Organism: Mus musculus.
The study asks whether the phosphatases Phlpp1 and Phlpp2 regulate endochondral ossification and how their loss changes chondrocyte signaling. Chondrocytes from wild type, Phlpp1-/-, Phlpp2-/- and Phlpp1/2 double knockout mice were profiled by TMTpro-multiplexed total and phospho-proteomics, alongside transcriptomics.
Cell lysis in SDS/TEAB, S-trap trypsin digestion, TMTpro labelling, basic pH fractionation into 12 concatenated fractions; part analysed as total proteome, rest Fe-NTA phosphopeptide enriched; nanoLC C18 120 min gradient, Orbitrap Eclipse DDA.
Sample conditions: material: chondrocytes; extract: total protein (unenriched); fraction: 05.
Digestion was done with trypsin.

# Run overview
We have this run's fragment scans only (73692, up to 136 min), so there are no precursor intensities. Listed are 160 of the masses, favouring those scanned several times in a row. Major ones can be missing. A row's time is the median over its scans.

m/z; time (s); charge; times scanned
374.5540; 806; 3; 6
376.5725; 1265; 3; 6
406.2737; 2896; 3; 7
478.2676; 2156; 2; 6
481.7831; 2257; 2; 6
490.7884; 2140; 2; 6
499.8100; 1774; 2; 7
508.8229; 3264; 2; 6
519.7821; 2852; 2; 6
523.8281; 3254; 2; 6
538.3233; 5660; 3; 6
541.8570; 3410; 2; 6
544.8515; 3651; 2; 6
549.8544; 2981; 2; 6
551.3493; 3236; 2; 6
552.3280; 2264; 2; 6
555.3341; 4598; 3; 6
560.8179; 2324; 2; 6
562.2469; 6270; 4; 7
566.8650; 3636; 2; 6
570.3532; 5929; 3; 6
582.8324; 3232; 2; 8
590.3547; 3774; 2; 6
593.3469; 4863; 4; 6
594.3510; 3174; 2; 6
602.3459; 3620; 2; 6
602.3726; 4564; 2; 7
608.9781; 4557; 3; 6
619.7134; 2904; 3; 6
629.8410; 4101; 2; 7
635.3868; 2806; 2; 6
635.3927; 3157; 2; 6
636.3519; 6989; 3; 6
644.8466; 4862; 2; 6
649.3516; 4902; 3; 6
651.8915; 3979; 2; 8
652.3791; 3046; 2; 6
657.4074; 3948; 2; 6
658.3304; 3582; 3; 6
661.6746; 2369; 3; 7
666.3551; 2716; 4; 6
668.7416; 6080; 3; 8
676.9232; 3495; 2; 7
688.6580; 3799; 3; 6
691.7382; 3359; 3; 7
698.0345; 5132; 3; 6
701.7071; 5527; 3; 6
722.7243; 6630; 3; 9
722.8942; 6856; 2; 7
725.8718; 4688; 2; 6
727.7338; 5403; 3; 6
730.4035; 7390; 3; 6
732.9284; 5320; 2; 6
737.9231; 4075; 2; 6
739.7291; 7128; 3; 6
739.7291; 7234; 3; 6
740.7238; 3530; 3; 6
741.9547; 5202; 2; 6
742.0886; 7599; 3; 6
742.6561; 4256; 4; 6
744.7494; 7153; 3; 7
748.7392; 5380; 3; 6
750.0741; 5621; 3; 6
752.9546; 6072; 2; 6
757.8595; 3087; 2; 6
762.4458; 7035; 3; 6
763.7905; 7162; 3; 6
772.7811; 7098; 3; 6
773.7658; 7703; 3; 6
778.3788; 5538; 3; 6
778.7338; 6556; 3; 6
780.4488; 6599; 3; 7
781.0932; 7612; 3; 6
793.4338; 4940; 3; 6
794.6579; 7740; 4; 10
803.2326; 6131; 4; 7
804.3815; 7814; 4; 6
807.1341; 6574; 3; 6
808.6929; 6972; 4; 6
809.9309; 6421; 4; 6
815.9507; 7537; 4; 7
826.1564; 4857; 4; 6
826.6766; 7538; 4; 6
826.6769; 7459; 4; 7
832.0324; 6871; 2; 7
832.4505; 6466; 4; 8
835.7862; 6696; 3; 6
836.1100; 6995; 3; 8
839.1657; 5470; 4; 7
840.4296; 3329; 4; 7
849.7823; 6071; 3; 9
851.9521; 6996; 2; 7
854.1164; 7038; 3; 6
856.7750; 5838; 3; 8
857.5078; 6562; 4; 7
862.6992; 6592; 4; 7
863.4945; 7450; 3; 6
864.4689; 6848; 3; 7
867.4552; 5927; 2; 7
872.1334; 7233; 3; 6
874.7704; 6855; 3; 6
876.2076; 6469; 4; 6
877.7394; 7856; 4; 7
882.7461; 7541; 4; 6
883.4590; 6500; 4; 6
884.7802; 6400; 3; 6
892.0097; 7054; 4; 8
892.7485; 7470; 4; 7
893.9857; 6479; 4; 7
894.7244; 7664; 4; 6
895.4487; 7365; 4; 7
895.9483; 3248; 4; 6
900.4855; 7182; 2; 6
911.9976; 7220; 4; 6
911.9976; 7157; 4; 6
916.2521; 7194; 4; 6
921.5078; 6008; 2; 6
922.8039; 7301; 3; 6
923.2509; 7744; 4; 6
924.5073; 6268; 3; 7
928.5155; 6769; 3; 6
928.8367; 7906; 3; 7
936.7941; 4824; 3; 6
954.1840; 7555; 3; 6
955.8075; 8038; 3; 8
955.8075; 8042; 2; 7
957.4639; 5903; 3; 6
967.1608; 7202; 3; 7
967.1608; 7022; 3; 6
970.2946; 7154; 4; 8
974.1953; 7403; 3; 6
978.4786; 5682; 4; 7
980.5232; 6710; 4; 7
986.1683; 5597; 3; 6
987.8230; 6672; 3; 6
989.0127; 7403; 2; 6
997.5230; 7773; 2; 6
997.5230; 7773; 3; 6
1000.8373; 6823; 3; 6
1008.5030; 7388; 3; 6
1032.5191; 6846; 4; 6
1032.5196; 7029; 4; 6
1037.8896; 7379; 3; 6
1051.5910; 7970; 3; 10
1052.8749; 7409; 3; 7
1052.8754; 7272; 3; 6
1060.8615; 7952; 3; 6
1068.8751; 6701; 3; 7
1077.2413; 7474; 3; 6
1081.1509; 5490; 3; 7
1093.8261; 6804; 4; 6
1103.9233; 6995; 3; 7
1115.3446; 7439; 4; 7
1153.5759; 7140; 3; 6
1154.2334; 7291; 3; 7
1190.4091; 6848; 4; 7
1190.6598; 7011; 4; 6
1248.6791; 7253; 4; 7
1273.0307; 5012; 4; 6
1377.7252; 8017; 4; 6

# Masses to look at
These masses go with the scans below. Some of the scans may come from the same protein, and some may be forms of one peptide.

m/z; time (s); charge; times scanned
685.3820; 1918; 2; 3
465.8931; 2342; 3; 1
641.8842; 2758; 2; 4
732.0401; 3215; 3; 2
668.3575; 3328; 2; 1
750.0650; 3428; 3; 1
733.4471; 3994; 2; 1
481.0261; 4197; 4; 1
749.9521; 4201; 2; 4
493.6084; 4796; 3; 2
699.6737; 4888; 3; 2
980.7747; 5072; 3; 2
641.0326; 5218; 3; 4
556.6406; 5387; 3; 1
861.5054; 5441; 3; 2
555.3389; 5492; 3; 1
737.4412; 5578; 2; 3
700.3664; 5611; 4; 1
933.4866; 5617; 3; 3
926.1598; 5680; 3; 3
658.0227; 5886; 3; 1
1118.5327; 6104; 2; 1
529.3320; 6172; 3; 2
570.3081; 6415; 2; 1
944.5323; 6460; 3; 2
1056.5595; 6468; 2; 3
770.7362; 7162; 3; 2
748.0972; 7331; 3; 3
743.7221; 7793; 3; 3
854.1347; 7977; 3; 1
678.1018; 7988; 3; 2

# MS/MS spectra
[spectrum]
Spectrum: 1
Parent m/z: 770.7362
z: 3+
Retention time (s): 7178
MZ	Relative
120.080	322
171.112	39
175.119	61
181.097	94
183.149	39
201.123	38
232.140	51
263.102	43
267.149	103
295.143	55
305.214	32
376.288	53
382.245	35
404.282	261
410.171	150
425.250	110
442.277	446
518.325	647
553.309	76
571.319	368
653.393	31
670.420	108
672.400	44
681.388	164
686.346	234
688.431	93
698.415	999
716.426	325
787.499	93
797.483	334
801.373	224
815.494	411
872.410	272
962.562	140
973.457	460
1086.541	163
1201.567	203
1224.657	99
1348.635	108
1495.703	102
Annotated peaks:
| m/z | ion |
|---|---|
| 120.080 | immonium F |
| 171.112 | LG internal |
| 175.119 | y1 |
| 201.123 | TV internal |
| 232.140 | y2 |
| 263.102 | FD internal |
| 267.149 | FF-CO internal |
| 295.143 | FF internal |
| 305.214 | tag ion |
| 376.288 | a1 |
| 404.282 | b1 |
| 410.171 | FFD internal |
| 425.250 | y4-NH3 |
| 442.277 | y4 |
| 518.325 | b2 |
| 553.309 | y5-H2O |
| 571.319 | y5 |
| 686.346 | y6 |
| 688.431 | a4 |
| 698.415 | b4-H2O |
| 716.426 | b4 |
| 787.499 | a5 |
| 797.483 | b5-H2O |
| 801.373 | y7 |
| 815.494 | b5 |
| 872.410 | y8 |
| 962.562 | b6 |
| 973.457 | y9 |
| 1086.541 | y10 |
| 1201.567 | y11 |
| 1224.657 | b8 |
| 1348.635 | y12 |
| 1495.703 | y13 |
Call: (tmtpro)-VNPTVFFDITADDEPLGR [99%]
Protein: Peptidyl-prolyl cis-trans isomerase A (Ppia, P17742)

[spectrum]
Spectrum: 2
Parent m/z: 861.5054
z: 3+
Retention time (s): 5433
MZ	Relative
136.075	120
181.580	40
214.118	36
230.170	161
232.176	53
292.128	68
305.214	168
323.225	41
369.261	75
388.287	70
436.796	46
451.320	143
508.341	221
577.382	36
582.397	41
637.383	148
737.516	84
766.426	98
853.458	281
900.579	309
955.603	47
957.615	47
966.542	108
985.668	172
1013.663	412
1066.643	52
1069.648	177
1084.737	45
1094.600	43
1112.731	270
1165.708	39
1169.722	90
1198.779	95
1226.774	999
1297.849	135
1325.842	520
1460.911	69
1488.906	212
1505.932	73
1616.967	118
Annotated peaks:
| m/z | ion |
|---|---|
| 136.075 | immonium Y |
| 214.118 | VN internal |
| 292.128 | YQ internal |
| 305.214 | tag ion |
| 369.261 | b1²⁺ |
| 451.320 | y1 |
| 508.341 | y2 |
| 637.383 | y3 |
| 737.516 | b1 |
| 766.426 | y4 |
| 853.458 | y5 |
| 900.579 | b2 |
| 966.542 | y6 |
| 985.668 | a3 |
| 1013.663 | b3 |
| 1084.737 | a4 |
| 1094.600 | y7 |
| 1112.731 | b4 |
| 1198.779 | a5 |
| 1226.774 | b5 |
| 1297.849 | a6 |
| 1325.842 | b6 |
| 1460.911 | a7 |
| 1488.906 | b7 |
| 1616.967 | b8 |
Call: (tmtpro)-K(tmtpro)YIVNVYQISEEGK(tmtpro) [99%]
Protein: Fibronectin (Fn1, P11276)

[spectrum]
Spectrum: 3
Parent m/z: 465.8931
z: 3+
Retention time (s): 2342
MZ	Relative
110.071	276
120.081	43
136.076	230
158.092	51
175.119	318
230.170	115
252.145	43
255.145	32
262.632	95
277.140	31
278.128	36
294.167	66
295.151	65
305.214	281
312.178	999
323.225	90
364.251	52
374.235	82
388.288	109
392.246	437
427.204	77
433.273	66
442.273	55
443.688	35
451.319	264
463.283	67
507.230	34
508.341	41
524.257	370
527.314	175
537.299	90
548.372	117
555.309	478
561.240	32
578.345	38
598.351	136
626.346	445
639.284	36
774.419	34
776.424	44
Annotated peaks:
| m/z | ion |
|---|---|
| 110.071 | immonium H |
| 136.076 | immonium Y |
| 158.092 | y1-NH3 |
| 175.119 | y1 |
| 262.632 | y4²⁺ |
| 294.167 | y2-H2O |
| 295.151 | y2-NH3 |
| 305.214 | tag ion |
| 312.178 | y2 |
| 364.251 | a1 |
| 392.246 | b1 |
| 427.204 | y3 |
| 507.230 | y4-NH3 |
| 524.257 | y4 |
| 527.314 | a2 |
| 537.299 | b2-H2O |
| 555.309 | b2 |
| 598.351 | a3 |
| 626.346 | b3 |
| 639.284 | y5 |
Call: (tmtpro)-SYAMDPDHR [99%]
Protein: AP-3 complex subunit beta-1 (Ap3b1, Q9Z1T1)

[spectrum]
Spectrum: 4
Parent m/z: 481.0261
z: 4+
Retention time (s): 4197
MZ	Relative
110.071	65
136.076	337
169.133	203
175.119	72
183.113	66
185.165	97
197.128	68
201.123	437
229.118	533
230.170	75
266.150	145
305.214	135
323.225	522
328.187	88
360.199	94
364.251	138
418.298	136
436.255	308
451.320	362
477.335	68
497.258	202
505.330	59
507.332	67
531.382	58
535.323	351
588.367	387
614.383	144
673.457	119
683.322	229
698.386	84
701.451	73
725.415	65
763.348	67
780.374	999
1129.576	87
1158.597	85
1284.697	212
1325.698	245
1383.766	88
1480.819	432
Annotated peaks:
| m/z | ion |
|---|---|
| 110.071 | immonium H |
| 175.119 | y1 |
| 305.214 | tag ion |
| 360.199 | y3 |
| 497.258 | y4 |
| 505.330 | a2 |
| 614.383 | b3-H2O |
| 683.322 | y6 |
| 763.348 | y7-NH3 |
| 780.374 | y7 |
| 1158.597 | y11-H2O |
Call: (tmtpro)-VEVLPVSLPGEHGQR [90%]
Protein: Fibronectin (Fn1, P11276)

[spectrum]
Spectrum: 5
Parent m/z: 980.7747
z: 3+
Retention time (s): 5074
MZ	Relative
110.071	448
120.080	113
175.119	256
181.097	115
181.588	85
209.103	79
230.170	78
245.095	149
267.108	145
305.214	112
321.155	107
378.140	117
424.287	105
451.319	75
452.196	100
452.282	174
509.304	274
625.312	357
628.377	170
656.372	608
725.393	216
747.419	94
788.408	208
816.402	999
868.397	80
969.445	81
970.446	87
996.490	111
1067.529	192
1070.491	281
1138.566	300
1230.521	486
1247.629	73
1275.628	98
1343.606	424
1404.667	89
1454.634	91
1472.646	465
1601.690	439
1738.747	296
Annotated peaks:
| m/z | ion |
|---|---|
| 110.071 | immonium H |
| 120.080 | immonium F |
| 175.119 | y1 |
| 209.103 | AH internal |
| 245.095 | PM(ox) internal |
| 267.108 | HE internal |
| 305.214 | tag ion |
| 321.155 | y2-NH3 |
| 424.287 | a1 |
| 452.196 | y3-NH3 |
| 452.282 | b1 |
| 509.304 | b2 |
| 625.312 | y5 |
| 628.377 | a3 |
| 656.372 | b3 |
| 788.408 | a4 |
| 816.402 | b4 |
| 868.397 | y7 |
| 969.445 | y8 |
| 970.446 | y8 13C |
| 996.490 | b6-CH4SO |
| 1067.529 | b7-CH4SO |
| 1070.491 | y9 |
| 1138.566 | b8-CH4SO |
| 1230.521 | y10 |
| 1275.628 | b9-CH4SO |
| 1343.606 | y11 |
| 1404.667 | b10-CH4SO |
| 1454.634 | y12-H2O |
| 1472.646 | y12 |
| 1601.690 | y13 |
| 1738.747 | y14 |
Call: (tmtpro)-FGFC(cam)PM(ox)AAHEEIC(cam)TTNEGVMYR [99%]
Protein: Fibronectin (Fn1, P11276)

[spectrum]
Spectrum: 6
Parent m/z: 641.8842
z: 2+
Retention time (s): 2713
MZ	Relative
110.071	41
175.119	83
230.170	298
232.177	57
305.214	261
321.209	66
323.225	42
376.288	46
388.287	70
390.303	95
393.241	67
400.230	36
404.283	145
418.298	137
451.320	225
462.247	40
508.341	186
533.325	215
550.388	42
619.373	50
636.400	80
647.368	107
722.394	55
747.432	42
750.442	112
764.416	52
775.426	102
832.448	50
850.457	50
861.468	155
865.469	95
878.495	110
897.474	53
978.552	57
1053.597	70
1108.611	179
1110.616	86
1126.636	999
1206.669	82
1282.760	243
Annotated peaks:
| m/z | ion |
|---|---|
| 305.214 | tag ion |
| 451.320 | y1 |
| 533.325 | b2 |
| 619.373 | y3-NH3 |
| 636.400 | y3 |
| 647.368 | b4 |
| 750.442 | y5 |
| 832.448 | b6 |
| 1282.760 | parent |
Call: (tmtpro)-DLGGNAK(tmtpro) [40%] or (tmtpro)-LDGGNAK(tmtpro) [40%]
The peaks leave doubt about the order of one residue pair.
Protein: Isocitrate dehydrogenase [NAD] subunit alpha, mitochondrial (Idh3a, Q9D6R2), if the peptide is right

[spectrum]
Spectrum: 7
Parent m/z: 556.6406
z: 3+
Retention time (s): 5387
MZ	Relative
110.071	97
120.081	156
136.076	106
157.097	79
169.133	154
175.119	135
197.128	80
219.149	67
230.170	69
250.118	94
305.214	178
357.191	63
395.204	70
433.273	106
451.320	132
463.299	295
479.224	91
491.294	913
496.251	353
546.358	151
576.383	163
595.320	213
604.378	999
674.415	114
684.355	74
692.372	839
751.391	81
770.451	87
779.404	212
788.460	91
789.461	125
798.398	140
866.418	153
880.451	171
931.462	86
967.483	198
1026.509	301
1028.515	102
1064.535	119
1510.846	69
Annotated peaks:
| m/z | ion |
|---|---|
| 136.076 | immonium Y |
| 169.133 | PV-CO internal |
| 175.119 | y1 |
| 197.128 | PV internal |
| 305.214 | tag ion |
| 395.204 | y3 |
| 463.299 | a1 |
| 479.224 | y4-NH3 |
| 491.294 | b1 |
| 496.251 | y4 |
| 576.383 | a2 |
| 595.320 | y5 |
| 604.378 | b2 |
| 692.372 | y6 |
| 770.451 | b4-H2O |
| 779.404 | y7 |
| 788.460 | b4 |
| 880.451 | y8 |
| 967.483 | y9 |
| 1064.535 | y10 |
Call: (tmtpro)-WLPSTSPVTGYR [99%]
Protein: Fibronectin (Fn1, P11276)

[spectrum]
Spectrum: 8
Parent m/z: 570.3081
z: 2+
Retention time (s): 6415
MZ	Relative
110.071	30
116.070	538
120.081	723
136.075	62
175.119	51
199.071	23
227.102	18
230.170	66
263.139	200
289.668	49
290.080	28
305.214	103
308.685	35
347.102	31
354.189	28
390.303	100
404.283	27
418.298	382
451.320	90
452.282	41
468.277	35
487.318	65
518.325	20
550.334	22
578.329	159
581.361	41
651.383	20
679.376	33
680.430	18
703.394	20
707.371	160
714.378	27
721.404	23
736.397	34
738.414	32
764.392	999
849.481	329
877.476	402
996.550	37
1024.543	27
Annotated peaks:
| m/z | ion |
|---|---|
| 116.070 | y1 |
| 120.081 | immonium F |
| 263.139 | y2 |
| 290.080 | C(cam)E internal |
| 305.214 | tag ion |
| 347.102 | C(cam)EG internal |
| 390.303 | a1 |
| 418.298 | b1 |
| 550.334 | a2 |
| 578.329 | b2 |
| 679.376 | a3 |
| 707.371 | b3 |
| 736.397 | a4 |
| 764.392 | b4 |
| 849.481 | a5 |
| 877.476 | b5 |
| 996.550 | a6 |
| 1024.543 | b6 |
Call: (tmtpro)-IC(cam)EGLFP [99%]
Protein: Phosphomannomutase 2 (Pmm2, Q9Z2M7)

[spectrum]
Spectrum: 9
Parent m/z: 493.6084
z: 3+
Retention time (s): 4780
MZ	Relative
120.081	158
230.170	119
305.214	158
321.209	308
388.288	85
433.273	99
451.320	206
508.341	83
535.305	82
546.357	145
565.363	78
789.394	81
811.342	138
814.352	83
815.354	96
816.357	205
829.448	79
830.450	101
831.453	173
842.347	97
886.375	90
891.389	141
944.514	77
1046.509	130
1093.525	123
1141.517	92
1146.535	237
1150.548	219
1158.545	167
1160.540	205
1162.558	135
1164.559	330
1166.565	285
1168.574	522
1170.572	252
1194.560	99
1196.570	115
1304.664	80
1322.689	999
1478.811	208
Annotated peaks:
| m/z | ion |
|---|---|
| 305.214 | tag ion |
| 451.320 | y1 |
| 508.341 | y2 |
| 535.305 | b2 |
| 944.514 | y5 |
| 1478.811 | parent |
Call: (tmtpro)-TEWLDGK(tmtpro) with a sodium ion in place of a proton (+21.982 Da) (unlocalised) [40%]
Protein: Peptidyl-prolyl cis-trans isomerase A (Ppia, P17742), if the peptide is right

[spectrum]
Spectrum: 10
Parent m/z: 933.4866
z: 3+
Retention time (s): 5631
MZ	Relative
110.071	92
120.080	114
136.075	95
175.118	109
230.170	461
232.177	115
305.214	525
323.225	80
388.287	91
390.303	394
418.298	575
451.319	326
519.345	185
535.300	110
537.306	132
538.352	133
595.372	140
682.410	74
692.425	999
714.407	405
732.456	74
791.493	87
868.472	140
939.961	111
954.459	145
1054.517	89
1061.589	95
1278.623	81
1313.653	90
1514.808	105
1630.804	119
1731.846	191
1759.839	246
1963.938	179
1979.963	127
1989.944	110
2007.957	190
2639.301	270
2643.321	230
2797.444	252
Annotated peaks:
| m/z | ion |
|---|---|
| 120.080 | immonium F |
| 136.075 | immonium Y |
| 305.214 | tag ion |
| 390.303 | a1 |
| 418.298 | b1 |
| 451.319 | y1 |
| 519.345 | b2 |
| 538.352 | y2 |
| 595.372 | y3 |
| 682.410 | b3 |
| 692.425 | y4 |
| 791.493 | y5 |
| 868.472 | b5 |
| 1514.808 | y11 |
| 1731.846 | a14 |
| 1759.839 | b14 |
| 1979.963 | a16 |
| 1989.944 | b16-H2O |
| 2007.957 | b16 |
Call: (tmtpro)-ITYGETGGNSPVQEFTVPGSK(tmtpro) with a sodium ion in place of a proton (+21.982 Da) (unlocalised) [90%]
Protein: Fibronectin (Fn1, P11276)

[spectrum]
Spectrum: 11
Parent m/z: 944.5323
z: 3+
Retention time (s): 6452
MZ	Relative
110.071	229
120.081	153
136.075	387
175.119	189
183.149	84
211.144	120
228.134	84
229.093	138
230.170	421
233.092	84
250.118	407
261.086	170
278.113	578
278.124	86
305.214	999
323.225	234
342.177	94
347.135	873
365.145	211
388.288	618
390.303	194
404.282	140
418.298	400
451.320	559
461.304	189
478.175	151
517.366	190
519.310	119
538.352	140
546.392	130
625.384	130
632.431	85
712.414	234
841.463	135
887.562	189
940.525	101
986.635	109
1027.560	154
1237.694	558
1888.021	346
Annotated peaks:
| m/z | ion |
|---|---|
| 136.075 | immonium Y |
| 183.149 | PI-CO internal |
| 211.144 | PI internal |
| 228.134 | NL internal |
| 229.093 | NN internal |
| 250.118 | a2 |
| 261.086 | b2-NH3 |
| 278.113 | b2 |
| 305.214 | tag ion |
| 342.177 | NNL internal |
| 347.135 | b3-H2O |
| 365.145 | b3 |
| 451.320 | y1 |
| 478.175 | b4-H2O |
| 538.352 | y2 |
| 546.392 | LK(tmtpro) internal |
| 625.384 | y3 |
| 712.414 | y4 |
| 841.463 | y5 |
| 940.525 | y6 |
| 1027.560 | y7 |
| 1237.694 | y9 |
Call: NYSMIVNNLLK(tmtpro)PISVESSSK(tmtpro) [99%]
Protein: Calcyclin-binding protein (Cacybp, Q9CXW3)

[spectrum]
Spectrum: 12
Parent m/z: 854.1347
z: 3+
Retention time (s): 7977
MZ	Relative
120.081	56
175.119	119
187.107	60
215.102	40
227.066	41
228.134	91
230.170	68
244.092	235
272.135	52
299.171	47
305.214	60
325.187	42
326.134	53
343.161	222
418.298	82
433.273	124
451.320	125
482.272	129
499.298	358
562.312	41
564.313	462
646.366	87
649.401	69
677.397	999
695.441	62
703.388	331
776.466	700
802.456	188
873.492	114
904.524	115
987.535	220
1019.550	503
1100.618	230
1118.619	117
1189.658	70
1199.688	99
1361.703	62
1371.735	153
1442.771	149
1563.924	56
Annotated peaks:
| m/z | ion |
|---|---|
| 120.081 | immonium F |
| 175.119 | y1 |
| 187.107 | DV-CO internal |
| 215.102 | DV internal |
| 228.134 | VQ internal |
| 244.092 | QD internal |
| 272.135 | y2-NH3 |
| 299.171 | LNA internal |
| 305.214 | tag ion |
| 325.187 | PLN internal |
| 343.161 | VQD internal |
| 433.273 | b2 |
| 482.272 | y4-NH3 |
| 499.298 | y4 |
| 564.313 | b3 |
| 646.366 | y5 |
| 649.401 | a4 |
| 677.397 | b4 |
| 703.388 | y6 |
| 776.466 | b5 |
| 802.456 | y7 |
| 873.492 | y8 |
| 904.524 | b6 |
| 987.535 | y9 |
| 1019.550 | b7 |
| 1100.618 | y10 |
| 1118.619 | b8 |
| 1189.658 | b9 |
| 1199.688 | y11 |
| 1361.703 | b11 |
| 1371.735 | y13 |
| 1442.771 | y14 |
Call: (tmtpro)-GAMLVQDVAGDVLNAVGFPLNR [99%]
Protein: Uncharacterized protein (1810009N02Rik, Q9D927)

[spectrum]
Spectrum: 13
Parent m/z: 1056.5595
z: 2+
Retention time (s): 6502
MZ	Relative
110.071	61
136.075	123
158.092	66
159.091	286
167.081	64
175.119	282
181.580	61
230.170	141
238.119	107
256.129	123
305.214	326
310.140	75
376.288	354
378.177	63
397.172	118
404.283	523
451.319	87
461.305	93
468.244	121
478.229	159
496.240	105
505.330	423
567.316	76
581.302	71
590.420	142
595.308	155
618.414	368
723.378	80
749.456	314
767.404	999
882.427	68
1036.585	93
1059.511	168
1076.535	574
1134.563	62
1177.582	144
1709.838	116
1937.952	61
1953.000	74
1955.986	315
Annotated peaks:
| m/z | ion |
|---|---|
| 136.075 | immonium Y |
| 158.092 | y1-NH3 |
| 159.091 | immonium W |
| 175.119 | y1 |
| 305.214 | tag ion |
| 310.140 | PPD internal |
| 376.288 | a1 |
| 378.177 | y3-NH3 |
| 397.172 | PPDS internal |
| 404.283 | b1 |
| 496.240 | PPDSV internal |
| 505.330 | b2 |
| 581.302 | y5 |
| 590.420 | a3 |
| 595.308 | PPDSVV internal |
| 618.414 | b3 |
| 749.456 | b4 |
| 767.404 | y7 |
| 882.427 | y8 |
| 1036.585 | b6 |
| 1059.511 | y10-NH3 |
| 1076.535 | y10 |
| 1177.582 | y11 |
Call: (tmtpro)-VTIMWTPPDSVVSGYR [99%]
Protein: Fibronectin (Fn1, P11276)

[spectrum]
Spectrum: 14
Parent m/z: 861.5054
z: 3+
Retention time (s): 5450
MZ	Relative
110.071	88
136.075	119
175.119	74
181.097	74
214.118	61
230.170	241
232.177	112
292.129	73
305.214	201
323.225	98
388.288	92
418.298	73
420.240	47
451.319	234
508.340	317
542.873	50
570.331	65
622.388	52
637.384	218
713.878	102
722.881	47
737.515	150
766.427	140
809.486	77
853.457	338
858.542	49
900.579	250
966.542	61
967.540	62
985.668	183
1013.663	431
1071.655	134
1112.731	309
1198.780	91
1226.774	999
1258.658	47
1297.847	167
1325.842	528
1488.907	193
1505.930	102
Same precursor as scan 2 and at about the same time. Recurring here: that scan's b6, b7, y1, y2, y3, y4, y5 and y6.
Annotated peaks:
| m/z | ion |
|---|---|
| 136.075 | immonium Y |
| 214.118 | VN internal |
| 292.129 | YQ internal |
| 305.214 | tag ion |
| 451.319 | y1 |
| 508.340 | y2 |
| 637.384 | y3 |
| 737.515 | b1 |
| 766.427 | y4 |
| 853.457 | y5 |
| 900.579 | b2 |
| 966.542 | y6 |
| 967.540 | y6 13C |
| 985.668 | a3 |
| 1013.663 | b3 |
| 1112.731 | b4 |
| 1198.780 | a5 |
| 1226.774 | b5 |
| 1297.847 | a6 |
| 1325.842 | b6 |
| 1488.907 | b7 |
Call: (tmtpro)-K(tmtpro)YIVNVYQISEEGK(tmtpro) [99%]
Protein: Fibronectin (Fn1, P11276)

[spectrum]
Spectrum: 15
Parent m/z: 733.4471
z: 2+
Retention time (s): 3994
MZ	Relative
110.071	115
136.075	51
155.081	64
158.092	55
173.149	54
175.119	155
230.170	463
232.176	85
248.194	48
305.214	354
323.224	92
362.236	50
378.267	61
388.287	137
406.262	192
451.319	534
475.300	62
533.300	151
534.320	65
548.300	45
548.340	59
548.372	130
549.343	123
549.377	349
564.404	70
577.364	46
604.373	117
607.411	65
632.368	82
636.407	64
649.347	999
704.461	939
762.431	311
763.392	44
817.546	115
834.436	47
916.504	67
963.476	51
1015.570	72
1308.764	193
Annotated peaks:
| m/z | ion |
|---|---|
| 155.081 | PG internal |
| 305.214 | tag ion |
| 378.267 | a1 |
| 406.262 | b1 |
| 451.319 | y1 |
| 534.320 | b2 |
| 607.411 | y3 |
| 649.347 | b3 |
| 704.461 | y4 |
| 762.431 | b4 |
| 817.546 | y5 |
| 916.504 | b6 |
| 1015.570 | b7 |
Call: (tmtpro)-TQDLPGVK(tmtpro) [99%]
Protein: Small ribosomal subunit protein uS12m (Mrps12, O35680)

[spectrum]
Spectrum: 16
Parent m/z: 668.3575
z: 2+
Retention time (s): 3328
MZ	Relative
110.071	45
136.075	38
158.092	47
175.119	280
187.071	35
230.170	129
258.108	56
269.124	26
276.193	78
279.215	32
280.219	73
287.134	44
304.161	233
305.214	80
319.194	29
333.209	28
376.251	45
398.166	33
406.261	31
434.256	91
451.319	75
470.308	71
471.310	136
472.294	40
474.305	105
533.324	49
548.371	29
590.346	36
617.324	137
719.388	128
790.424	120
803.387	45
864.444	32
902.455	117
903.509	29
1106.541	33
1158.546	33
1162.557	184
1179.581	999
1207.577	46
Annotated peaks:
| m/z | ion |
|---|---|
| 158.092 | y1-NH3 |
| 175.119 | y1 |
| 258.108 | GEA internal |
| 287.134 | y2-NH3 |
| 304.161 | y2 |
| 305.214 | tag ion |
| 406.261 | a1 |
| 434.256 | b1 |
| 533.324 | b2 |
| 590.346 | b3 |
| 617.324 | y5 |
| 719.388 | b4 |
| 790.424 | b5 |
| 803.387 | y7 |
| 902.455 | y8 |
| 903.509 | b6 |
Call: (tmtpro)-EVGEALEER [99%]
Protein: Coiled-coil domain-containing protein 127 (Ccdc127, Q3TC33)

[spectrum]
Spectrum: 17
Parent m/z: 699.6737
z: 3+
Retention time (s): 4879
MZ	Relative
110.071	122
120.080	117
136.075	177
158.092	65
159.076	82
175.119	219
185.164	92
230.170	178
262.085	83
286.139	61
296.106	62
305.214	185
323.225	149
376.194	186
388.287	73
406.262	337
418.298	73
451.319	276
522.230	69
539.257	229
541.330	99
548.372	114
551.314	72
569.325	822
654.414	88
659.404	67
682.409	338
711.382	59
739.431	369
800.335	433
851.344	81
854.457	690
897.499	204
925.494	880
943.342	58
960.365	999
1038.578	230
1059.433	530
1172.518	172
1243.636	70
Annotated peaks:
| m/z | ion |
|---|---|
| 136.075 | immonium Y |
| 158.092 | y1-NH3 |
| 175.119 | y1 |
| 262.085 | C(cam)T internal |
| 286.139 | LGN(deam) internal |
| 305.214 | tag ion |
| 376.194 | y4 |
| 406.262 | b1 |
| 522.230 | y5-NH3 |
| 539.257 | y5 |
| 541.330 | a2 |
| 551.314 | b2-H2O |
| 569.325 | b2 |
| 654.414 | a3 |
| 682.409 | b3 |
| 739.431 | b4 |
| 800.335 | y7 |
| 854.457 | b5 |
| 897.499 | a6 |
| 925.494 | b6 |
| 943.342 | y8-NH3 |
| 960.365 | y8 |
| 1038.578 | b7 |
| 1059.433 | y9 |
| 1172.518 | y10 |
Call: (tmtpro)-TYLGN(deam)ALVC(cam)TC(cam)YGGSR [99%]
Protein: Fibronectin (Fn1, P11276)

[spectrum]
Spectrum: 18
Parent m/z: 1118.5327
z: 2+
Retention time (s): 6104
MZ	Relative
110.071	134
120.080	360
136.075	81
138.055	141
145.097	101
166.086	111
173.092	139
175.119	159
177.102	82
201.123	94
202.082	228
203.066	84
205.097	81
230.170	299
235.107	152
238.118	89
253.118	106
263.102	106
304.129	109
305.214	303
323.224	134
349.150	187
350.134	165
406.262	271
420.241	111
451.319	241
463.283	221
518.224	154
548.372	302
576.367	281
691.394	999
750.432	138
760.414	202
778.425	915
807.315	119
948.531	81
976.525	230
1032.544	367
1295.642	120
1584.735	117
Annotated peaks:
| m/z | ion |
|---|---|
| 120.080 | immonium F |
| 145.097 | TA-CO internal |
| 166.086 | y1 |
| 173.092 | TA internal |
| 177.102 | GF-CO internal |
| 202.082 | NS internal |
| 203.066 | DS internal |
| 205.097 | GF internal |
| 235.107 | y2-H2O |
| 253.118 | y2 |
| 263.102 | FD internal |
| 305.214 | tag ion |
| 349.150 | y3-H2O |
| 350.134 | y3-NH3 |
| 406.262 | b1 |
| 463.283 | b2 |
| 518.224 | PTGFD internal |
| 548.372 | a3 |
| 576.367 | b3 |
| 691.394 | b4 |
| 750.432 | a5 |
| 760.414 | b5-H2O |
| 778.425 | b5 |
| 948.531 | a7 |
| 976.525 | b7 |
| 1295.642 | b10 |
| 1584.735 | b13 |
Call: (tmtpro)-TGLDSPTGFDSSDITANSF [99%]
Protein: Fibronectin (Fn1, P11276)

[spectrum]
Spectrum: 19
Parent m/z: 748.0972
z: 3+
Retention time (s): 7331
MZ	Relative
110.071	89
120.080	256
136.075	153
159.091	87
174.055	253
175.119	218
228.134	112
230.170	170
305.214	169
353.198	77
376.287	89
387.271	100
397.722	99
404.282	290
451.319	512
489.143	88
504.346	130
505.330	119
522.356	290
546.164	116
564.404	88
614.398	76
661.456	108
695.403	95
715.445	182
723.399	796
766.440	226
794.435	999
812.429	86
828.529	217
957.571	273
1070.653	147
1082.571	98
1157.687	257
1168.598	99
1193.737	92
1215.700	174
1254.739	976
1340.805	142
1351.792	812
Annotated peaks:
| m/z | ion |
|---|---|
| 159.091 | immonium W |
| 175.119 | y1 |
| 228.134 | NL internal |
| 305.214 | tag ion |
| 376.287 | a1 |
| 387.271 | y3 |
| 404.282 | b1 |
| 505.330 | b2 |
| 614.398 | y5 |
| 695.403 | a3 |
| 715.445 | y6 |
| 723.399 | b3 |
| 766.440 | a4 |
| 794.435 | b4 |
| 828.529 | y7 |
| 957.571 | y8 |
| 1070.653 | y9 |
| 1157.687 | y10 |
| 1254.739 | y11 |
| 1351.792 | y12 |
Call: (tmtpro)-VTW(diox)APPPSIELTNLLVR [90%]
Protein: Fibronectin (Fn1, P11276)

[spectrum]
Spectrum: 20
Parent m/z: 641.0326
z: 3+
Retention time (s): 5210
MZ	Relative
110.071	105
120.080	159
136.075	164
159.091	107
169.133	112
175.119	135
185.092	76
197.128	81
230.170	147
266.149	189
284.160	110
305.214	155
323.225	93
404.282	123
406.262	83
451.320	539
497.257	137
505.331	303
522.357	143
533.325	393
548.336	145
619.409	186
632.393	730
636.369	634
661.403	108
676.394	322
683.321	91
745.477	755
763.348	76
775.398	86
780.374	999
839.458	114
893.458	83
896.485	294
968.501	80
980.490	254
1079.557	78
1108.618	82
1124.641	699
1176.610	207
Same neutral mass as scan 4, at another charge, but 17 min later. The peaks in common include scan 4's y1, y4, y6 and y7.
Annotated peaks:
| m/z | ion |
|---|---|
| 110.071 | immonium H |
| 169.133 | PV-CO internal |
| 175.119 | y1 |
| 197.128 | PV internal |
| 266.149 | PVS-H2O internal |
| 284.160 | PVS internal |
| 305.214 | tag ion |
| 404.282 | b1 |
| 497.257 | y4 |
| 505.331 | a2 |
| 533.325 | b2 |
| 632.393 | b3 |
| 683.321 | y6 |
| 745.477 | b4 |
| 763.348 | y7-NH3 |
| 780.374 | y7 |
| 893.458 | y8 |
| 980.490 | y9 |
| 1079.557 | y10 |
| 1176.610 | y11 |
Call: (tmtpro)-VEVLPVSLPGEHGQR [99%]
Protein: Fibronectin (Fn1, P11276)

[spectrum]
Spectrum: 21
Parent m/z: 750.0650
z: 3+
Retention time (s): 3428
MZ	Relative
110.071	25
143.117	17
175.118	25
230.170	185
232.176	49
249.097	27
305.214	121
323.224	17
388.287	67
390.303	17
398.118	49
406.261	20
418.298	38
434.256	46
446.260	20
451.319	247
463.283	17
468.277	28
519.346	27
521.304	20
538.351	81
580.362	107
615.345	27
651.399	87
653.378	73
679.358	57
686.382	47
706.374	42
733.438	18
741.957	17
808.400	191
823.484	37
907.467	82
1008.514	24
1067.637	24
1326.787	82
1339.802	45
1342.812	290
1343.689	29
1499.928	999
Annotated peaks:
| m/z | ion |
|---|---|
| 305.214 | tag ion |
| 406.261 | b1 |
| 451.319 | y1 |
| 463.283 | b2 |
| 538.351 | y2 |
| 653.378 | y3 |
| 679.358 | b4 |
| 808.400 | b5 |
| 823.484 | y5 |
| 907.467 | b6 |
| 1008.514 | b7 |
Call: (tmtpro)-TGSEEVTSQTTGIDSK(tmtpro) [99%]
Protein: Uncharacterized protein (1810009N02Rik, Q9D927)

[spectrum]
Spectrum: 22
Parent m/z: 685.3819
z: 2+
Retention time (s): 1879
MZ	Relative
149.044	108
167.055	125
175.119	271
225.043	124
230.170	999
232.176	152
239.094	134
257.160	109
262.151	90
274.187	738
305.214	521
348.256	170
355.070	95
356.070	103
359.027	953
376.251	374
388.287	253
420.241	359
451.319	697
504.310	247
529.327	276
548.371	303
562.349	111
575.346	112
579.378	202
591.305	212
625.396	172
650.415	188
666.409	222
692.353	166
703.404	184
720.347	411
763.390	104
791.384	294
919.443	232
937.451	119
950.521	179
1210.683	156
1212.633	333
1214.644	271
Annotated peaks:
| m/z | ion |
|---|---|
| 305.214 | tag ion |
| 420.241 | b1 |
| 451.319 | y1 |
| 562.349 | y2-NH3 |
| 579.378 | y2 |
| 591.305 | b3 |
| 650.415 | y3 |
| 692.353 | a4 |
| 720.347 | b4 |
| 763.390 | a5 |
| 791.384 | b5 |
| 919.443 | b6 |
| 950.521 | y6 |
Call: (tmtpro)-N(deam)GNEAQK(tmtpro) [99%]
Protein: Isovaleryl-CoA dehydrogenase, mitochondrial (Ivd, Q9JHI5)

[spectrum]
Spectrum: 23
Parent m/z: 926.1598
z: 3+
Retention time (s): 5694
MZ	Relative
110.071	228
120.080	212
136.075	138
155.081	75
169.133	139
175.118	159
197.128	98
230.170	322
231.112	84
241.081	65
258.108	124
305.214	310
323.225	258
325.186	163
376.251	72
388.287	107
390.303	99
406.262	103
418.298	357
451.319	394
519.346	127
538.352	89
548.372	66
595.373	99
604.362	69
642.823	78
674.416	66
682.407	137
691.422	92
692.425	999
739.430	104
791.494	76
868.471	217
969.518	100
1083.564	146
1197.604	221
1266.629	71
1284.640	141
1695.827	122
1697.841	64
Against scan 10, this peptide measures about 21.98 Da lighter. The peaks in common include scan 10's b2, b3, b5, y1, y2, y3, y4 and y5.
Annotated peaks:
| m/z | ion |
|---|---|
| 120.080 | immonium F |
| 136.075 | immonium Y |
| 155.081 | PG internal |
| 169.133 | PV-CO internal |
| 197.128 | PV internal |
| 258.108 | QE internal |
| 305.214 | tag ion |
| 325.186 | PVQ internal |
| 390.303 | a1 |
| 418.298 | b1 |
| 451.319 | y1 |
| 519.346 | b2 |
| 538.352 | y2 |
| 595.373 | y3 |
| 674.416 | y4-H2O |
| 682.407 | b3 |
| 692.425 | y4 |
| 739.430 | b4 |
| 791.494 | y5 |
| 868.471 | b5 |
| 969.518 | b6 |
| 1083.564 | b8 |
| 1197.604 | b9 |
| 1266.629 | b10-H2O |
| 1284.640 | b10 |
Call: (tmtpro)-ITYGETGGNSPVQEFTVPGSK(tmtpro) [99%]
Protein: Fibronectin (Fn1, P11276)

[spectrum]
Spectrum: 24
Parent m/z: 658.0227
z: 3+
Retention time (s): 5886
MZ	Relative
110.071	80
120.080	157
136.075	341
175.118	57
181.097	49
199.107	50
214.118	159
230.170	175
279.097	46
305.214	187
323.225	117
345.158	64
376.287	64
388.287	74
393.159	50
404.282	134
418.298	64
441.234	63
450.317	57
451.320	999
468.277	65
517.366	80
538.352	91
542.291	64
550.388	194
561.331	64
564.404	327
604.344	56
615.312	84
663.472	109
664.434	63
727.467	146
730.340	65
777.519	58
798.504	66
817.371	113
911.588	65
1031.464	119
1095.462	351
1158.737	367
Annotated peaks:
| m/z | ion |
|---|---|
| 120.080 | immonium F |
| 136.075 | immonium Y |
| 214.118 | b2 |
| 305.214 | tag ion |
| 345.158 | b3 |
| 393.159 | NMF internal |
| 441.234 | PTLE internal |
| 451.320 | y1 |
| 564.404 | y2 |
| 727.467 | y3 |
Call: VNMFNPTLEAQYIK(tmtpro) [85%]
Protein: Lactadherin (Mfge8, P21956)

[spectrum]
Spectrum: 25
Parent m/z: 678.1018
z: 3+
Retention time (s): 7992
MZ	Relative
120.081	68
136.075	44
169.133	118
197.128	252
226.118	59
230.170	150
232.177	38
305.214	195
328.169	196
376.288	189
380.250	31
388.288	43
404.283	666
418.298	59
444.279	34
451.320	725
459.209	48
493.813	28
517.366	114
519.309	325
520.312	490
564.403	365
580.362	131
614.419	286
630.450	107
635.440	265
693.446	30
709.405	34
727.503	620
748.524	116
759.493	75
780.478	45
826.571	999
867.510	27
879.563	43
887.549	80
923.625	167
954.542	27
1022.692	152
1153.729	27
Annotated peaks:
| m/z | ion |
|---|---|
| 169.133 | VP-CO internal |
| 197.128 | VP internal |
| 305.214 | tag ion |
| 328.169 | PVM internal |
| 376.288 | a1 |
| 404.283 | b1 |
| 451.320 | y1 |
| 459.209 | PVMM internal |
| 564.403 | y2 |
| 614.419 | b3 |
| 635.440 | y3 |
| 727.503 | b4 |
| 748.524 | y4 |
| 826.571 | b5 |
| 879.563 | y5 |
| 923.625 | b6 |
| 1022.692 | b7 |
| 1153.729 | b8 |
Call: (tmtpro)-VPIIVPVMMLAIK(tmtpro) [99%]
Protein: AP-3 complex subunit beta-1 (Ap3b1, Q9Z1T1)

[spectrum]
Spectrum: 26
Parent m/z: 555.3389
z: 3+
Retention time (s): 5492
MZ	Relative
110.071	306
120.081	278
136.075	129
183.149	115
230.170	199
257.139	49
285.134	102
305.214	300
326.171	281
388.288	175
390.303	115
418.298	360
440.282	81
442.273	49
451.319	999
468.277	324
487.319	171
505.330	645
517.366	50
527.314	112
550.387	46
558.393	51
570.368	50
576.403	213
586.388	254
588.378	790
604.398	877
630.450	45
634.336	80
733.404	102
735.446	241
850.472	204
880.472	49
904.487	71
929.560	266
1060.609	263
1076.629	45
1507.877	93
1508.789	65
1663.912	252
Annotated peaks:
| m/z | ion |
|---|---|
| 110.071 | immonium H |
| 120.081 | immonium F |
| 257.139 | FH-CO internal |
| 285.134 | FH internal |
| 305.214 | tag ion |
| 326.171 | PID internal |
| 390.303 | a1 |
| 418.298 | b1 |
| 451.319 | y1 |
| 487.319 | b2-H2O |
| 505.330 | b2 |
| 570.368 | y2-H2O |
| 576.403 | a3 |
| 586.388 | b3-H2O |
| 588.378 | y2 |
| 604.398 | b3 |
| 735.446 | y3 |
| 850.472 | y4 |
| 929.560 | b6 |
| 1060.609 | y6 |
| 1076.629 | b7 |
Call: (tmtpro)-ISVPIDFHK(tmtpro) [99%]
Protein: DNA primase small subunit (Prim1, P20664)

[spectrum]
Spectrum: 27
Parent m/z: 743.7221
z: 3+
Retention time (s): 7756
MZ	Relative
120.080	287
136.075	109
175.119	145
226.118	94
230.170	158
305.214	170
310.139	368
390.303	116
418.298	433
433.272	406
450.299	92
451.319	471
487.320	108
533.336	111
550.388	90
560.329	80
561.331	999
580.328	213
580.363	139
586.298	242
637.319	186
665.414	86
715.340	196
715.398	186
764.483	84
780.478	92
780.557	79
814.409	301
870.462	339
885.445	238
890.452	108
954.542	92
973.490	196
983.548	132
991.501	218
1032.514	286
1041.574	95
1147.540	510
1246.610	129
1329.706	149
Annotated peaks:
| m/z | ion |
|---|---|
| 120.080 | immonium F |
| 136.075 | immonium Y |
| 175.119 | y1 |
| 226.118 | QP internal |
| 305.214 | tag ion |
| 310.139 | PPD internal |
| 433.272 | b1 |
| 533.336 | a2 |
| 561.331 | b2 |
| 586.298 | y4 |
| 637.319 | PPDLVD internal |
| 715.340 | y5 |
| 814.409 | y6 |
| 870.462 | b5 |
| 885.445 | y7 |
| 983.548 | b6 |
| 1032.514 | y8 |
| 1147.540 | y9 |
| 1246.610 | y10 |
Call: (tmtpro)-QQPPDLVDFAVEYFTR [99%]
Protein: cAMP-dependent protein kinase type II-alpha regulatory subunit (Prkar2a, P12367)

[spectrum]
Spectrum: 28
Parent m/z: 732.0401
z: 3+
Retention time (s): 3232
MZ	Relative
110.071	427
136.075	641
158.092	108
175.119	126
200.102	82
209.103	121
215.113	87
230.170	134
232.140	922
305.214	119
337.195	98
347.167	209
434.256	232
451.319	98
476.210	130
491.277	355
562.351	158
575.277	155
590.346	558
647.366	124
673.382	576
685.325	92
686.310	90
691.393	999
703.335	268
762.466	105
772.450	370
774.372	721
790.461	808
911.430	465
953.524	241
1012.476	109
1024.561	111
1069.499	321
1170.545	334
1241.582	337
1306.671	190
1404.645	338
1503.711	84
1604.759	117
Annotated peaks:
| m/z | ion |
|---|---|
| 110.071 | immonium H |
| 136.075 | immonium Y |
| 158.092 | y1-NH3 |
| 175.119 | y1 |
| 200.102 | AQ internal |
| 209.103 | HA internal |
| 215.113 | y2-NH3 |
| 232.140 | y2 |
| 305.214 | tag ion |
| 347.167 | y3 |
| 434.256 | b1 |
| 476.210 | y4 |
| 491.277 | b2 |
| 562.351 | a3 |
| 575.277 | y5 |
| 590.346 | b3 |
| 673.382 | b4-H2O |
| 685.325 | y6-H2O |
| 686.310 | y6-NH3 |
| 691.393 | b4 |
| 703.335 | y6 |
| 762.466 | a5 |
| 772.450 | b5-H2O |
| 774.372 | y7 |
| 790.461 | b5 |
| 911.430 | y8 |
| 953.524 | b6 |
| 1012.476 | y9 |
| 1024.561 | b7 |
| 1069.499 | y10 |
| 1170.545 | y11 |
| 1241.582 | y12 |
| 1404.645 | y13 |
| 1503.711 | y14 |
| 1604.759 | y15 |
Call: (tmtpro)-EGVTVYATGTHAQVEDGR [99%]
Protein: Pyrroline-5-carboxylate reductase 1, mitochondrial (Pycr1, Q922W5)

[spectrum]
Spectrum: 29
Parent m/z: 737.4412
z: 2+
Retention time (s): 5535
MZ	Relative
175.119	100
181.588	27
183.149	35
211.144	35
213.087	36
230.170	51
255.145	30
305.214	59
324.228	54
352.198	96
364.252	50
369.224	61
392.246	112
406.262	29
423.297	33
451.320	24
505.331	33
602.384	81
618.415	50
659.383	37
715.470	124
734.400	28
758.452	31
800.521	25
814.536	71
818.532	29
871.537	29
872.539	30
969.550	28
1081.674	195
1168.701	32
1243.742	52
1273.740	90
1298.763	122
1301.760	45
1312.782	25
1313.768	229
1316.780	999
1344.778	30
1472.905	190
Annotated peaks:
| m/z | ion |
|---|---|
| 175.119 | y1 |
| 255.145 | y2-NH3 |
| 305.214 | tag ion |
| 352.198 | y3-NH3 |
| 369.224 | y3 |
| 406.262 | b1 |
| 505.331 | b2 |
| 618.415 | b3 |
| 800.521 | b5-H2O |
| 818.532 | b5 |
| 969.550 | y8 |
Call: (tmtpro)-TVLVTWTPPR [90%]
Protein: Fibronectin (Fn1, P11276)
Further peaks fit a co-eluting peptide: (tmtpro)-SPILVATAVAAR/2 at m/z 736.96, with b3 602.384, y7 659.383, b4 715.470, y8 758.452, b5 814.536, y9 871.537, y11 1081.674

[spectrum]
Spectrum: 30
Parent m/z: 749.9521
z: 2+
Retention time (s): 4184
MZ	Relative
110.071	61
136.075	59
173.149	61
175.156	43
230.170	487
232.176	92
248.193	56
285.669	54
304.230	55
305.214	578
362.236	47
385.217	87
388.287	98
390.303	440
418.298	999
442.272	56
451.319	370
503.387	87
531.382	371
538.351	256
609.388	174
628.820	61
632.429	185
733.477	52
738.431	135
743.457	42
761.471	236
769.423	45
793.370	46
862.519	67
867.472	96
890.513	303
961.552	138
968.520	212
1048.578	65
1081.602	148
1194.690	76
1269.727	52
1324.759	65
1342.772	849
Annotated peaks:
| m/z | ion |
|---|---|
| 305.214 | tag ion |
| 390.303 | a1 |
| 418.298 | b1 |
| 451.319 | y1 |
| 503.387 | a2 |
| 531.382 | b2 |
| 538.351 | y2 |
| 609.388 | y3 |
| 632.429 | b3 |
| 733.477 | a4 |
| 738.431 | y4 |
| 743.457 | b4-H2O |
| 761.471 | b4 |
| 862.519 | a5 |
| 867.472 | y5 |
| 890.513 | b5 |
| 961.552 | b6 |
| 968.520 | y6 |
| 1048.578 | b7 |
| 1081.602 | y7 |
Call: (tmtpro)-LITEEASK(tmtpro) [99%]
Protein: Isocitrate dehydrogenase [NAD] subunit alpha, mitochondrial (Idh3a, Q9D6R2)

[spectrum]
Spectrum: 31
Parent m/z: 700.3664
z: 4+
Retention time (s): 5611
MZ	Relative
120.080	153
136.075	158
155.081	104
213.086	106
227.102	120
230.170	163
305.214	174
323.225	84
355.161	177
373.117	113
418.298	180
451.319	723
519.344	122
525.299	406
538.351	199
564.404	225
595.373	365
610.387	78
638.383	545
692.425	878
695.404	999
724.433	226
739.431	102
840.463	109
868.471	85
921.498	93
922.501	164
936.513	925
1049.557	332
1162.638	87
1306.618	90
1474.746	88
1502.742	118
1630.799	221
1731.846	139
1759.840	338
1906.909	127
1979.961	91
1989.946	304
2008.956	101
The same neutral mass as scan 10, in a different charge state and at about the same time. A modification may sit on another residue here, which would move the fragments between the two sites. Shared peaks include scan 10's b1, b2, b14, y1, y2, y3 and y4.
Annotated peaks:
| m/z | ion |
|---|---|
| 120.080 | immonium F |
| 136.075 | immonium Y |
| 155.081 | PG internal |
| 305.214 | tag ion |
| 418.298 | b1 |
| 451.319 | y1 |
| 519.344 | b2 |
| 538.351 | y2 |
| 595.373 | y3 |
| 692.425 | y4 |
| 739.431 | b4 |
| 1306.618 | b10 |
| 1474.746 | a12 |
| 1502.742 | b12 |
| 1630.799 | b13 |
| 1731.846 | a14 |
| 1759.840 | b14 |
| 1906.909 | b15 |
| 1989.946 | b16-H2O |
Call: (tmtpro)-ITYGETGGNSPVQEFTVPGSK(tmtpro) with a sodium ion in place of a proton (+21.982 Da); the site is not settled [90%]
Protein: Fibronectin (Fn1, P11276)

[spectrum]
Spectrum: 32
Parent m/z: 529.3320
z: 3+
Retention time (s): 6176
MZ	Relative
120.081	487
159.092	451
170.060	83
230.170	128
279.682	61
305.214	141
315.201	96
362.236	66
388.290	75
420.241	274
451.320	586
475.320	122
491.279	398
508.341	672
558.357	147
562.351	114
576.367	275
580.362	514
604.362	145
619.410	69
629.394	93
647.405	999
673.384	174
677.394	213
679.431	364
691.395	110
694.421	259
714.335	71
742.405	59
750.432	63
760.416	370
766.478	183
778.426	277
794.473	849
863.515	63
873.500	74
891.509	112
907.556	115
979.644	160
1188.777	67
Annotated peaks:
| m/z | ion |
|---|---|
| 120.081 | immonium F |
| 305.214 | tag ion |
| 362.236 | b1 |
| 451.320 | y1 |
| 475.320 | b2 |
| 558.357 | b3-H2O |
| 562.351 | y2-H2O |
| 576.367 | b3 |
| 580.362 | y2 |
| 604.362 | y8-NH3²⁺ |
| 619.410 | a4 |
| 629.394 | b4-H2O |
| 647.405 | b4 |
| 679.431 | y3 |
| 766.478 | a5 |
| 794.473 | b5 |
| 907.556 | b6 |
Call: (tmtpro)-GITAFIVEK(tmtpro) [99%]
Protein: Isovaleryl-CoA dehydrogenase, mitochondrial (Ivd, Q9JHI5)

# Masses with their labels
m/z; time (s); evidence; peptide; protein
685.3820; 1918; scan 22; (tmtpro)-N(deam)GNEAQK(tmtpro); Ivd
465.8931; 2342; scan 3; (tmtpro)-SYAMDPDHR; Ap3b1
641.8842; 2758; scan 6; (tmtpro)-DLGGNAK(tmtpro) (only a guess); Idh3a, if the peptide is right
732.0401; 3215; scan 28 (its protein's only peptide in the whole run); (tmtpro)-EGVTVYATGTHAQVEDGR; Pycr1 (rests on one peptide)
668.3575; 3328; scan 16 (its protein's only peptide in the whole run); (tmtpro)-EVGEALEER; Ccdc127 (rests on one peptide)
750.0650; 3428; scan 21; (tmtpro)-TGSEEVTSQTTGIDSK(tmtpro); Uncharacterized protein (Q9D927)
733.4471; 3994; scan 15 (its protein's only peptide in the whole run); (tmtpro)-TQDLPGVK(tmtpro); Mrps12 (rests on one peptide)
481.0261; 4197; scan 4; (tmtpro)-VEVLPVSLPGEHGQR; Fn1
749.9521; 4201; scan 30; (tmtpro)-LITEEASK(tmtpro); Idh3a
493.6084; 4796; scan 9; (tmtpro)-TEWLDGK(tmtpro) + a sodium ion in place of a proton (+21.982 Da) (site open) (only a guess); Ppia, if the peptide is right
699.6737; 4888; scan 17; (tmtpro)-TYLGN(deam)ALVC(cam)TC(cam)YGGSR; Fn1
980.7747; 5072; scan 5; (tmtpro)-FGFC(cam)PM(ox)AAHEEIC(cam)TTNEGVMYR; Fn1
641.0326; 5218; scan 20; (tmtpro)-VEVLPVSLPGEHGQR; Fn1
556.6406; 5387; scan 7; (tmtpro)-WLPSTSPVTGYR; Fn1
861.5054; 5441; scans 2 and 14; (tmtpro)-K(tmtpro)YIVNVYQISEEGK(tmtpro); Fn1
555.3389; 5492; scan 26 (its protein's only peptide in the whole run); (tmtpro)-ISVPIDFHK(tmtpro); Prim1 (rests on one peptide)
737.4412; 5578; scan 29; (tmtpro)-TVLVTWTPPR; Fn1
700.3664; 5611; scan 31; (tmtpro)-ITYGETGGNSPVQEFTVPGSK(tmtpro) and a sodium ion in place of a proton (+21.982 Da), position not fixed by the fragments; Fn1
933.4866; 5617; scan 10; (tmtpro)-ITYGETGGNSPVQEFTVPGSK(tmtpro), carrying a sodium ion in place of a proton (+21.982 Da) at an undetermined site; Fn1
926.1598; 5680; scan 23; (tmtpro)-ITYGETGGNSPVQEFTVPGSK(tmtpro); Fn1
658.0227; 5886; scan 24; VNMFNPTLEAQYIK(tmtpro); Mfge8
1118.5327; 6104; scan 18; (tmtpro)-TGLDSPTGFDSSDITANSF; Fn1
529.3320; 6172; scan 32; (tmtpro)-GITAFIVEK(tmtpro); Ivd
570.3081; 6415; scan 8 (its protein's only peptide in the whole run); (tmtpro)-IC(cam)EGLFP; Pmm2 (rests on one peptide)
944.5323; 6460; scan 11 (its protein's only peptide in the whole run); NYSMIVNNLLK(tmtpro)PISVESSSK(tmtpro); Cacybp (rests on one peptide)
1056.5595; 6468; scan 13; (tmtpro)-VTIMWTPPDSVVSGYR; Fn1
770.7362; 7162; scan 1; (tmtpro)-VNPTVFFDITADDEPLGR; Ppia
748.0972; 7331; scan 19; (tmtpro)-VTW(diox)APPPSIELTNLLVR; Fn1
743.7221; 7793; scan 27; (tmtpro)-QQPPDLVDFAVEYFTR; Prkar2a
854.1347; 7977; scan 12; (tmtpro)-GAMLVQDVAGDVLNAVGFPLNR; Uncharacterized protein (Q9D927)
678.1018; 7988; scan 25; (tmtpro)-VPIIVPVMMLAIK(tmtpro); Ap3b1

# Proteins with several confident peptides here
- Scans 2, 4, 5, 7, 10, 13, 14, 17, 18, 19, 20, 23, 29 and 31: 10 peptides of Fibronectin (Fn1, P11276). These scans cover residues 69-84, 458-479, 784-797, 922-952, 1011-1020, 1375-1391, 1446-1464, 1570-1590 and 1652-1663 of its 2477 residues.
- Scans 3 and 25: 2 peptides of AP-3 complex subunit beta-1 (Ap3b1, Q9Z1T1). These scans cover residues 144-156 and 291-299 of its 1105 residues.
- Scans 12 and 21: 2 peptides of Uncharacterized protein (1810009N02Rik, Q9D927). These scans cover residues 181-202 and 215-230 of its 233 residues.
- Scans 22 and 32: 2 peptides of Isovaleryl-CoA dehydrogenase, mitochondrial (Ivd, Q9JHI5). These scans cover residues 141-147 and 222-230 of its 424 residues.